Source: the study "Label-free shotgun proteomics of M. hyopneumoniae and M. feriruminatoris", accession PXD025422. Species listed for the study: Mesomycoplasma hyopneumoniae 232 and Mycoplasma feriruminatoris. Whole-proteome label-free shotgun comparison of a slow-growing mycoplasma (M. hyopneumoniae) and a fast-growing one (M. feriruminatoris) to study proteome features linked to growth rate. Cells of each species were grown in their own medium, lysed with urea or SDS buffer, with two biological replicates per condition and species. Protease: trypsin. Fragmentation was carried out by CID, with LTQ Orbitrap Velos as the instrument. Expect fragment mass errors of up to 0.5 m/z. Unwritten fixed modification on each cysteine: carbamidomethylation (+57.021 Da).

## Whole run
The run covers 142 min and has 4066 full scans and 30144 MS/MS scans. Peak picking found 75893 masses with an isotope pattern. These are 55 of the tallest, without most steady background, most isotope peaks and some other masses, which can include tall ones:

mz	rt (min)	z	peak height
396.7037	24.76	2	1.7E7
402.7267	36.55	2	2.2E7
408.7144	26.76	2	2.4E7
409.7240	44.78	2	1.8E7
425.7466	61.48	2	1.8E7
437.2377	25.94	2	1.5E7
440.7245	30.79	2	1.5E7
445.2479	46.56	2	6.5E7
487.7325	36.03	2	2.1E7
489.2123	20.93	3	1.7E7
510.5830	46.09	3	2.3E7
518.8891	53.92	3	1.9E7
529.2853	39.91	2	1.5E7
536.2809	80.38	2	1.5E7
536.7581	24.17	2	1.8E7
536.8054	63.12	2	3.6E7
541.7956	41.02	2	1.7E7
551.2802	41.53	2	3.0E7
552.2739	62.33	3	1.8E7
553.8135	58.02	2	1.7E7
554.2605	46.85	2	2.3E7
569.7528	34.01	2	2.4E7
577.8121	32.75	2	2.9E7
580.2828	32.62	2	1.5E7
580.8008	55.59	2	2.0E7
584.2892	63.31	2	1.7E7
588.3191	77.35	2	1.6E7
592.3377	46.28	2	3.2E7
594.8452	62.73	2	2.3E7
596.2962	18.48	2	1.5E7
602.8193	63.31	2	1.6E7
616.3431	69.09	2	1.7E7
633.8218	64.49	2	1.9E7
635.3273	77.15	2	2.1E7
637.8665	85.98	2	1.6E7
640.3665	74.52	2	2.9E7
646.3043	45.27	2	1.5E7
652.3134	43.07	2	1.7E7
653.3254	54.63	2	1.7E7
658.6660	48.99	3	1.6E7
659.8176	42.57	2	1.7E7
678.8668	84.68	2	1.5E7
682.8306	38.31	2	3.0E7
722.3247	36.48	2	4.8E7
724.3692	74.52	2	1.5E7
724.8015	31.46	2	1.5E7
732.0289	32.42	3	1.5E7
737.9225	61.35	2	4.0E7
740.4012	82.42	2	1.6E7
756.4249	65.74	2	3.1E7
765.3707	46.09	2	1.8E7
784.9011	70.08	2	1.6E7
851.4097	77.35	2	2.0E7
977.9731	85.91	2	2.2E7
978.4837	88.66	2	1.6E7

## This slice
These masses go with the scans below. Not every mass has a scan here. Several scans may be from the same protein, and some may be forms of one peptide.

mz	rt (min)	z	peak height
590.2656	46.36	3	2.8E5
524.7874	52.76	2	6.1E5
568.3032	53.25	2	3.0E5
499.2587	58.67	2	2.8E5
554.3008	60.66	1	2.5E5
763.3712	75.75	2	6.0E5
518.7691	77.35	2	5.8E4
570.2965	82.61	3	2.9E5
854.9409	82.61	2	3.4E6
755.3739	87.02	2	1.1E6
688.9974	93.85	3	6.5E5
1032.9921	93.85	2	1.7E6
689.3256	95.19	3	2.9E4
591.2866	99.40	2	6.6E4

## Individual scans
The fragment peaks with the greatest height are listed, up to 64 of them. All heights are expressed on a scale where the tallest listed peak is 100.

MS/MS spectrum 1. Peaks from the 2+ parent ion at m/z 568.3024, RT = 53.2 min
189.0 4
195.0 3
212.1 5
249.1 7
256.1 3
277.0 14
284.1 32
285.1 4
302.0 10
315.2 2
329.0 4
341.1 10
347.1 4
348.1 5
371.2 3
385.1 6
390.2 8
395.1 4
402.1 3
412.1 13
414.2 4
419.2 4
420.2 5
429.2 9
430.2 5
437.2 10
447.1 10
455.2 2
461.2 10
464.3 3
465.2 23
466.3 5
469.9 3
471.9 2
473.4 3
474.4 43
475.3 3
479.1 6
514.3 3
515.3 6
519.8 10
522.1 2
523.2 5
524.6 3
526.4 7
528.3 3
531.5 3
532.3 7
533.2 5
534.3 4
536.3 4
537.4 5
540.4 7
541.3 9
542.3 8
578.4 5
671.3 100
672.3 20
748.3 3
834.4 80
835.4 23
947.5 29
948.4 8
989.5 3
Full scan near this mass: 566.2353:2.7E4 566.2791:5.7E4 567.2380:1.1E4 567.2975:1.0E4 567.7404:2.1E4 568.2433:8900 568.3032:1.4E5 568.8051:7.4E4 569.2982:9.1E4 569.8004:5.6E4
Ion assignments: 347.1 = y3, 461.2 = y4, 671.3 = y6, 834.4 = y7, 947.5 = y8, 474.4 = y8^2+, 189.0 = b2, 302.0 = b3, 465.2 = b4, 578.4 = b5, 989.5 = b9, 541.3 = y5-NH3, 284.1 = b3-H2O, 447.1 = b4-H2O, 437.2 = a4, 466.3 = b4 iso1, 672.3 = y6 iso1, 835.4 = y7 iso1, 948.4 = y8 iso1
Likeliest peptide: STLYLPNEAK
Estimated probability: 99%
Other possibilities: none close

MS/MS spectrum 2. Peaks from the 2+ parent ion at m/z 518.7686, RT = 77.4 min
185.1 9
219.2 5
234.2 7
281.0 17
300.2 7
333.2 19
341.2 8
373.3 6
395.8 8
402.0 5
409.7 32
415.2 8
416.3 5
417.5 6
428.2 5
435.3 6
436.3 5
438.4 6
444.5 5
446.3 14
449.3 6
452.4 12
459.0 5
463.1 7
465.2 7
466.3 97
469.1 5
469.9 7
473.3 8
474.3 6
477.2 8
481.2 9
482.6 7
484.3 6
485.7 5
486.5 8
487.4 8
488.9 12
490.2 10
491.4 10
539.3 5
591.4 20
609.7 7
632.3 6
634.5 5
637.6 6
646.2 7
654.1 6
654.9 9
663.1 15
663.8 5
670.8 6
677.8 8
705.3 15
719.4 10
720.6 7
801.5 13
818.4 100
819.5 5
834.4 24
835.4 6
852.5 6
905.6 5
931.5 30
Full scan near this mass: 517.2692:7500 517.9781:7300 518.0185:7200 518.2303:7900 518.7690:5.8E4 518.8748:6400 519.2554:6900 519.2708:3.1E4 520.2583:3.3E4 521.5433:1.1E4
Ion assignments: 219.2 = y2, 446.3 = y4, 852.5 = y7, 185.1 = b2, 300.2 = b3, 591.4 = b5, 705.3 = b6, 818.4 = b7, 931.5 = b8, 428.2 = y4-H2O, 719.4 = y6-H2O, 834.4 = y7-H2O, 819.5 = b7 iso1
Likeliest peptide: LADYQNLLS
Estimated probability: 99%
Other possibilities: none close

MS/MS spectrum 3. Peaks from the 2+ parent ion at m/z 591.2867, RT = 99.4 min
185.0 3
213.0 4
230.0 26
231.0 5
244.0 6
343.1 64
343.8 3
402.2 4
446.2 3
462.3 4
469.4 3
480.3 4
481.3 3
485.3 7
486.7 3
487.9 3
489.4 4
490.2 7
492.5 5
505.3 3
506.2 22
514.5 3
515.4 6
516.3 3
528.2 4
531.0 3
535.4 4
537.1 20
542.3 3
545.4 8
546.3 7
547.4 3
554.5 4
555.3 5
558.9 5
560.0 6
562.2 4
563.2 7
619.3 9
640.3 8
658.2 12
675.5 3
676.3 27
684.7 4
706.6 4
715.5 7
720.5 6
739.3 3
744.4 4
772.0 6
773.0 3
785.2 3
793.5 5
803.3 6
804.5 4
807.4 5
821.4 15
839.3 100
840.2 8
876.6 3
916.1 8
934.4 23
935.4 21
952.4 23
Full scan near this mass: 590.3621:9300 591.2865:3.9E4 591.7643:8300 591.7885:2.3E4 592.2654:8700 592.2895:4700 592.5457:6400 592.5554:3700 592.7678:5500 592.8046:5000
Ion assignments: 230.0 = y2, 343.1 = y3, 506.2 = y4, 619.3 = y5, 807.4 = y7, 244.0 = b2, 462.3 = b4, 563.2 = b5, 676.3 = b6, 839.3 = b7, 952.4 = b8, 213.0 = y2-NH3, 658.2 = b6-H2O, 821.4 = b7-H2O, 934.4 = b8-H2O, 840.2 = b7 iso1
Likeliest peptide: GWMSTLYLPN
Estimated probability: 99%
Other possibilities: none close

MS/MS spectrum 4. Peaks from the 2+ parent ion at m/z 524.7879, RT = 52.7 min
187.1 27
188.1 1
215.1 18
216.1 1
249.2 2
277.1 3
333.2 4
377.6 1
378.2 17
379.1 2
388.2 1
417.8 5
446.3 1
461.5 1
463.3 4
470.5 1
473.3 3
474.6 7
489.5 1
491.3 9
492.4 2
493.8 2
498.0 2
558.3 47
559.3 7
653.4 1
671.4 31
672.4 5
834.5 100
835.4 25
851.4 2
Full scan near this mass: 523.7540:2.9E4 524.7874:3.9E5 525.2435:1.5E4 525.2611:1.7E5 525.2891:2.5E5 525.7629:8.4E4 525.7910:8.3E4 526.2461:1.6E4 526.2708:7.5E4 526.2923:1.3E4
Compared with scan 1, the neutral mass is about 87.03 Da lighter. Shared peaks include scan 1's y6 and y7. Moved by the same mass: scan 1's b3 to 215.1 (b2 here), b4 to 378.2 (b3 here), b5 to 491.3 (b4 here).
Ion assignments: 558.3 = y5, 671.4 = y6, 834.5 = y7, 417.8 = y7^2+, 215.1 = b2, 378.2 = b3, 491.3 = b4, 473.3 = b4-H2O, 187.1 = a2, 463.3 = a4, 379.1 = b3 iso1, 492.4 = b4 iso1, 559.3 = y5 iso1, 672.4 = y6 iso1, 835.4 = y7 iso1
Likeliest peptide: TLYLPNEAK
Estimated probability: 99%
Other possibilities: none close

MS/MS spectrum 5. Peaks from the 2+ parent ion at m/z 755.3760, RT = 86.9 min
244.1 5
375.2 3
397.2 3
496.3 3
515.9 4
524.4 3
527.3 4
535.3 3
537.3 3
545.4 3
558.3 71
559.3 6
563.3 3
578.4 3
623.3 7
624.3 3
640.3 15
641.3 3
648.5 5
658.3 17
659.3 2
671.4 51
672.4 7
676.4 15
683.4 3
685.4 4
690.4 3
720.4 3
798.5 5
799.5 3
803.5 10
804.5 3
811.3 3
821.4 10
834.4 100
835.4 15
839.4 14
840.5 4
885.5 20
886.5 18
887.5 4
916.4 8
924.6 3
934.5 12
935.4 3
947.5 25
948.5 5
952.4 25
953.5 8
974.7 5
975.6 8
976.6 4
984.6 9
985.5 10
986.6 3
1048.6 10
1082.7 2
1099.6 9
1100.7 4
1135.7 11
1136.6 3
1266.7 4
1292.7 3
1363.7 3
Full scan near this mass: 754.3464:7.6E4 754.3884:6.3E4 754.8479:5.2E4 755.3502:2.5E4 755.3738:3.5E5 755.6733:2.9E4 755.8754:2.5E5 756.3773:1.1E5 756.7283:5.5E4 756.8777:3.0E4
Relative to scan 3, the neutral mass is about 328.18 Da heavier. Recurring here: that scan's b2, b5, b6, b7 and b8. Shifted by that mass: scan 3's y2 to 558.3 (y5 here), y3 to 671.4 (y6 here), y4 to 834.4 (y7 here), y5 to 947.5 (y8 here), y7 to 1135.7 (y10 here).
Ion assignments: 558.3 = y5, 671.4 = y6, 834.4 = y7, 947.5 = y8, 1048.6 = y9, 1135.7 = y10, 1266.7 = y11, 244.1 = b2, 375.2 = b3, 563.3 = b5, 676.4 = b6, 839.4 = b7, 952.4 = b8, 1292.7 = b11, 1363.7 = b12, 658.3 = b6-H2O, 821.4 = b7-H2O, 934.5 = b8-H2O, 535.3 = a5, 559.3 = y5 iso1, 659.3 = b6-H2O iso1, 672.4 = y6 iso1, 835.4 = y7 iso1, 840.5 = b7 iso1, 935.4 = b8-H2O iso1, 948.5 = y8 iso1, 953.5 = b8 iso1, 1136.6 = y10 iso1
Likeliest peptide: GWMSTLYLPNEAK
Estimated probability: 99%
Other possibilities: none close

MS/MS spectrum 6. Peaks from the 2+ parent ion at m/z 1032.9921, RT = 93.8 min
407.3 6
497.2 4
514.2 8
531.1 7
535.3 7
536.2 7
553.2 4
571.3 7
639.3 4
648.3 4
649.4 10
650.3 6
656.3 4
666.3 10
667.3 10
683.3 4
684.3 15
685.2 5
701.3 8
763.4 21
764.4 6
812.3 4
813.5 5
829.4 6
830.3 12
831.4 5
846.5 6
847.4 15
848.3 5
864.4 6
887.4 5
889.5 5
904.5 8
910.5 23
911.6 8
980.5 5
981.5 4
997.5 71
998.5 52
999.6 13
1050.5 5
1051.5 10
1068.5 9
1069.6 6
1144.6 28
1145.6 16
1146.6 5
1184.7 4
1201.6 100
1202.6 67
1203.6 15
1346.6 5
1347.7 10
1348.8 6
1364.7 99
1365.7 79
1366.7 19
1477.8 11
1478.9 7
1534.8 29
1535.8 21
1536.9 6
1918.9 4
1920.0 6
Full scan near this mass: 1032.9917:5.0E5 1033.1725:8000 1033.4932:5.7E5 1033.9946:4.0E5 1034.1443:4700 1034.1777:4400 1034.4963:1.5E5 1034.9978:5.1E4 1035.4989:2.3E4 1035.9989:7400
Ion assignments: 407.3 = y3, 535.3 = y4, 649.4 = y5, 763.4 = y6, 910.5 = y7, 997.5 = y8, 1144.6 = y9, 1201.6 = y10, 1364.7 = y11, 1477.8 = y12, 1534.8 = y13, 531.1 = b5, 701.3 = b7, 864.4 = b8, 1068.5 = b10, 1918.9 = b17, 1184.7 = y10-NH3, 1346.6 = y11-H2O, 1347.7 = y11-NH3, 514.2 = b5-NH3, 571.3 = b6-NH3, 683.3 = b7-H2O, 684.3 = b7-NH3, 846.5 = b8-H2O, 847.4 = b8-NH3, 904.5 = b9-NH3, 1050.5 = b10-H2O, 1051.5 = b10-NH3, 650.3 = y5 iso1, 685.2 = b7-NH3 iso1, 764.4 = y6 iso1, 848.3 = b8-NH3 iso1, 911.6 = y7 iso1, 998.5 = y8 iso1, 1069.6 = b10 iso1, 1145.6 = y9 iso1, 1202.6 = y10 iso1, 1348.8 = y11-NH3 iso1, 1365.7 = y11 iso1, 1478.9 = y12 iso1, 1535.8 = y13 iso1
Likeliest peptide: SSNNQGIYGFSFNNQFLK
Estimated probability: 99%
Other possibilities: none close

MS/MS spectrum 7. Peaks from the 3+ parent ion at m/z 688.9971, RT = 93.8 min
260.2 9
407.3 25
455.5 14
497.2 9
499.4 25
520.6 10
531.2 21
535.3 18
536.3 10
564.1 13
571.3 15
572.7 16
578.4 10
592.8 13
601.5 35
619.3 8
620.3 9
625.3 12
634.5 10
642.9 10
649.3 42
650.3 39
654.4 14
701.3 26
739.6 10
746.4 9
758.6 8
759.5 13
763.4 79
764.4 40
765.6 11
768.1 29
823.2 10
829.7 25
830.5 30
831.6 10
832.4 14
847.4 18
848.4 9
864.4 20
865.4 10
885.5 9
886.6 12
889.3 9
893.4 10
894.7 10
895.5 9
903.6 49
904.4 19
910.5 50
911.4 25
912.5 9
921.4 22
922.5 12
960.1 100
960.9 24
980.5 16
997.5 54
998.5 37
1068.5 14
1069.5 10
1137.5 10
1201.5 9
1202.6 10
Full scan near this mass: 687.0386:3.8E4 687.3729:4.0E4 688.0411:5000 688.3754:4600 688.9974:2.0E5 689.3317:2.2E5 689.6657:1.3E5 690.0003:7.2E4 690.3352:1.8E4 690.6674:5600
Same neutral mass as scan 6, in a different charge state and at about the same time. The peaks in common include that scan's b10, y3, y4, y5, y6, y7, y8 and y10.
Ion assignments: 260.2 = y2, 407.3 = y3, 535.3 = y4, 649.3 = y5, 763.4 = y6, 910.5 = y7, 997.5 = y8, 499.4 = y8^2+, 572.7 = y9^2+, 1201.5 = y10, 601.5 = y10^2+, 739.6 = y12^2+, 768.1 = y13^2+, 531.2 = b5, 701.3 = b7, 864.4 = b8, 921.4 = b9, 1068.5 = b10, 578.4 = b11^2+, 903.6 = b16^2+, 960.1 = b17^2+, 746.4 = y6-NH3, 1137.5 = b11-H2O, 642.9 = b12-H2O^2+, 980.5 = y8-NH3 or y17-H2O^2+, 764.4 = y6 iso1, 865.4 = b8 iso1, 911.4 = y7 iso1, 922.5 = b9 iso1, 998.5 = y8 iso1, 1069.5 = b10 iso1
Likeliest peptide: SSNNQGIYGFSFNNQFLK
Estimated probability: 99%
Other possibilities: none close

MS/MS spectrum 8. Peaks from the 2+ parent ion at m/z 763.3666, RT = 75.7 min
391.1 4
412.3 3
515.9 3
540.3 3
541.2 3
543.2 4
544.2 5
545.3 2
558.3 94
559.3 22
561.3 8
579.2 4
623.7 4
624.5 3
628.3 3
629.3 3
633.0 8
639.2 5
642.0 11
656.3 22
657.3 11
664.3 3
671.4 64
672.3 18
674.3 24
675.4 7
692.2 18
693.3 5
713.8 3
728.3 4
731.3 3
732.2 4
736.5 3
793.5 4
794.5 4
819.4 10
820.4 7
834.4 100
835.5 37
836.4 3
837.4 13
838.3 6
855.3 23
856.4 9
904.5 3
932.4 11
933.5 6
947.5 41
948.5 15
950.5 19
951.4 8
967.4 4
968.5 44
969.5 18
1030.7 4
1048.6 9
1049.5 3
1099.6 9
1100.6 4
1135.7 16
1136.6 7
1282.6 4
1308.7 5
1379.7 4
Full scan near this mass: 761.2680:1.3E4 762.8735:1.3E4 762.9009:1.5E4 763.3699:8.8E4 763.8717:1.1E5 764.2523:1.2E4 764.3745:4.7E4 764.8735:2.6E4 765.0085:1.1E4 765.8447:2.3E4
Relative to scan 5, this peptide measures about 15.98 Da heavier. The peaks in common include scan 5's y5, y6, y7, y8, y9 and y10. Moved by the same mass: scan 5's b3 to 391.1, b5 to 579.2, b6 to 692.2, b7 to 855.3, b8 to 968.5.
Ion assignments: 558.3 = y5, 671.4 = y6, 834.4 = y7, 947.5 = y8, 1048.6 = y9, 1135.7 = y10, 1282.6 = y11, 642.0 = y11^2+, 391.1 = b3, 579.2 = b5, 692.2 = b6, 855.3 = b7, 968.5 = b8, 1308.7 = b11, 1379.7 = b12, 540.3 = y5-H2O, 541.2 = y5-NH3, 633.0 = y11-H2O^2+, 561.3 = b5-H2O, 674.3 = b6-H2O, 837.4 = b7-H2O, 950.5 = b8-H2O, 664.3 = a6, 559.3 = y5 iso1, 672.3 = y6 iso1, 675.4 = b6-H2O iso1, 693.3 = b6 iso1, 835.5 = y7 iso1, 838.3 = b7-H2O iso1, 856.4 = b7 iso1, 948.5 = y8 iso1, 951.4 = b8-H2O iso1, 969.5 = b8 iso1, 1049.5 = y9 iso1, 1136.6 = y10 iso1
Likeliest peptide: GWM(ox)STLYLPNEAK
Estimated probability: 90%
Other possibilities: none close

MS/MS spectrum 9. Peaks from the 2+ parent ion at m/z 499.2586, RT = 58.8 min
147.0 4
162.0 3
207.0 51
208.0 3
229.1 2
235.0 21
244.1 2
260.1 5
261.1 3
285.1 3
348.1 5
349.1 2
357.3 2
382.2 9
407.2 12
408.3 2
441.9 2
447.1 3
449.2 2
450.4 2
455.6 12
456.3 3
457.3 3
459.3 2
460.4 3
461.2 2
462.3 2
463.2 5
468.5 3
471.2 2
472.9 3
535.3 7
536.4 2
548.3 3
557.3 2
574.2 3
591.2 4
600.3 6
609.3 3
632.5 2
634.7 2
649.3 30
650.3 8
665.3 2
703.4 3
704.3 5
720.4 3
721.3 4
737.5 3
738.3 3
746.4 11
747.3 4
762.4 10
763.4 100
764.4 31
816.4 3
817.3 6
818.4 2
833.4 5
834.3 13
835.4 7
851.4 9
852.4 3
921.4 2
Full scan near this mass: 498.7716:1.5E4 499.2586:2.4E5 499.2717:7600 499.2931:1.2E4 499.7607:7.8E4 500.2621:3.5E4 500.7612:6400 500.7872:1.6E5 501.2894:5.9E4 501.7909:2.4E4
Against scan 7, this peptide measures about 1067.47 Da lighter. The peaks in common include scan 7's y2, y3, y4, y5 and y6.
Ion assignments: 147.0 = y1, 260.1 = y2, 407.2 = y3, 535.3 = y4, 649.3 = y5, 763.4 = y6, 382.2 = y6^2+, 455.6 = y7^2+, 235.0 = b2, 463.2 = b4, 591.2 = b5, 738.3 = b6, 851.4 = b7, 746.4 = y6-NH3, 574.2 = b5-NH3, 720.4 = b6-H2O, 721.3 = b6-NH3, 833.4 = b7-H2O, 834.3 = b7-NH3, 207.0 = a2, 408.3 = y3 iso1, 536.4 = y4 iso1, 650.3 = y5 iso1, 747.3 = y6-NH3 iso1, 764.4 = y6 iso1, 835.4 = b7-NH3 iso1, 852.4 = b7 iso1
Likeliest peptide: SFNNQFLK
Estimated probability: 99%
Other possibilities: none close

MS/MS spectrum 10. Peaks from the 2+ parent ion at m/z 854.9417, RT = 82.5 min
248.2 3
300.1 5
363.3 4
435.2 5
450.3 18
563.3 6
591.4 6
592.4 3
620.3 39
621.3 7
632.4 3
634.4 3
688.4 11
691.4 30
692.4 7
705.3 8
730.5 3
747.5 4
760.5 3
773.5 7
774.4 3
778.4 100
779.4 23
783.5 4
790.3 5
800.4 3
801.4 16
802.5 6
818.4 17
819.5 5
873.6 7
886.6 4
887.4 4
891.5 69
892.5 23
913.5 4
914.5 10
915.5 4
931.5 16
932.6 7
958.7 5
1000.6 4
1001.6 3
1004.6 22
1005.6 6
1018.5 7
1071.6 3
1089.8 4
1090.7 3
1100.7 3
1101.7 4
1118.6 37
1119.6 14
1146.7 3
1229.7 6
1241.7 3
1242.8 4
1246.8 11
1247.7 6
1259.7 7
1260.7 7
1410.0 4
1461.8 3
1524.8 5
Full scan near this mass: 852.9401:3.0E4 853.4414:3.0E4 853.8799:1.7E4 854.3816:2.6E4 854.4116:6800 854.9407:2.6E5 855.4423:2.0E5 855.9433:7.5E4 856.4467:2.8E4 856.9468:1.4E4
Relative to scan 2, the neutral mass is about 672.35 Da heavier. Shared peaks include that scan's b3, b5, b6, b7 and b8. Moved by the same mass: that scan's y2 to 891.5 (y9 here), y4 to 1118.6 (y11 here), y7 to 1524.8 (y14 here).
Ion assignments: 248.2 = y2, 363.3 = y3, 450.3 = y4, 620.3 = y6, 691.4 = y7, 778.4 = y8, 891.5 = y9, 1004.6 = y10, 1118.6 = y11, 1246.8 = y12, 1524.8 = y14, 300.1 = b3, 591.4 = b5, 705.3 = b6, 818.4 = b7, 931.5 = b8, 1018.5 = b9, 1146.7 = b11, 1259.7 = b12, 1461.8 = b14, 760.5 = y8-H2O, 873.6 = y9-H2O, 1100.7 = y11-H2O, 1101.7 = y11-NH3, 1229.7 = y12-NH3, 688.4 = b6-NH3, 800.4 = b7-H2O, 801.4 = b7-NH3, 913.5 = b8-H2O, 914.5 = b8-NH3, 1000.6 = b9-H2O, 1071.6 = b10-H2O, 1241.7 = b12-H2O, 1242.8 = b12-NH3, 435.2 = a4, 592.4 = b5 iso1, 621.3 = y6 iso1, 692.4 = y7 iso1, 779.4 = y8 iso1, 802.5 = b7-NH3 iso1, 819.5 = b7 iso1, 892.5 = y9 iso1, 915.5 = b8-NH3 iso1, 932.6 = b8 iso1, 1005.6 = y10 iso1, 1119.6 = y11 iso1, 1247.7 = y12 iso1, 1260.7 = b12 iso1
Likeliest peptide: LADYQNLLSAGISDTK
Estimated probability: 99%
Other possibilities: none close

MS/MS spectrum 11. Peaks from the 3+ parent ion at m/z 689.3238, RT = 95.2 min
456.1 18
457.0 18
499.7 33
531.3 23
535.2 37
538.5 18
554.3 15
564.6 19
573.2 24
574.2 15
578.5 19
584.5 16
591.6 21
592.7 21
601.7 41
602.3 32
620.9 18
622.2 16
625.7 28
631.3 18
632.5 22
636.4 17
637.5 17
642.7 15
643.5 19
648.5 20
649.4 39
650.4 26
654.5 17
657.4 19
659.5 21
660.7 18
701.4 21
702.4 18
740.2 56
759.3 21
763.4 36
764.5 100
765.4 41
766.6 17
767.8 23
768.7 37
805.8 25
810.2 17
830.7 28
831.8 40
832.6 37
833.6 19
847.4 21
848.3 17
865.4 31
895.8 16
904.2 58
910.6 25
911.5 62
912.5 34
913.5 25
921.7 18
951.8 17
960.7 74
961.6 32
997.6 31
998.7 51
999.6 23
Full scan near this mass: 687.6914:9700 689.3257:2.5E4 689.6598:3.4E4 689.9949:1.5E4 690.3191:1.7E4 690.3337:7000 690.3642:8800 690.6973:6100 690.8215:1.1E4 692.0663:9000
Relative to scan 6, this peptide measures about 0.98 Da heavier. Shared peaks include that scan's b5, b7 and y5.
Ion assignments: 649.4 = y5, 764.5 = y6, 911.5 = y7, 998.7 = y8, 601.7 = y10^2+, 740.2 = y12^2+, 768.7 = y13^2+, 531.3 = b5, 701.4 = b7, 535.2 = b10^2+, 578.5 = b11^2+, 830.7 = b15^2+, 904.2 = b16^2+, 960.7 = b17^2+, 847.4 = b8-NH3, 765.4 = y6 iso1, 912.5 = y7 iso1, 999.6 = y8 iso1
Likeliest peptide: SSNNQGIYGFSFN(deam)NQFLK
Estimated probability: 55%
Other possibilities: SSNNQGIYGFSFNN(deam)QFLK (prob. 20%); SSNN(deam)QGIYGFSFNNQFLK (prob. 5%); SSN(deam)NQGIYGFSFNNQFLK (prob. 5%)
These differ only in where the modification sits.

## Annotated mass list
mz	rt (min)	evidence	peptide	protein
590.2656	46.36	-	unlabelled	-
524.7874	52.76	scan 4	TLYLPNEAK	p146
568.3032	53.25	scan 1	STLYLPNEAK	p146
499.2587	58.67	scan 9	SFNNQFLK	p146
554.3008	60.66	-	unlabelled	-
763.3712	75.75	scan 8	GWM(ox)STLYLPNEAK	p146
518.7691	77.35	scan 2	LADYQNLLS	p146
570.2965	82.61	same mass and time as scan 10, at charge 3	LADYQNLLSAGISDTK	p146
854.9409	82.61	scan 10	LADYQNLLSAGISDTK	p146
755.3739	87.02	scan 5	GWMSTLYLPNEAK	p146
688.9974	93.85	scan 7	SSNNQGIYGFSFNNQFLK	p146
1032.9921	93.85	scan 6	SSNNQGIYGFSFNNQFLK	p146
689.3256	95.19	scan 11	SSNNQGIYGFSFN(deam)NQFLK (site uncertain)	p146
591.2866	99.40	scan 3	GWMSTLYLPN	p146

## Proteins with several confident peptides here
- Scans 1, 2, 3, 4, 5, 6, 7, 8, 9, 10 and 11: 8 peptides of P146 adhesin like-protein, p97 paralog (p146, Q5ZZM3, Mesomycoplasma hyopneumoniae). These scans cover residues 863-880, 885-897 and 900-915 of its 1317 residues.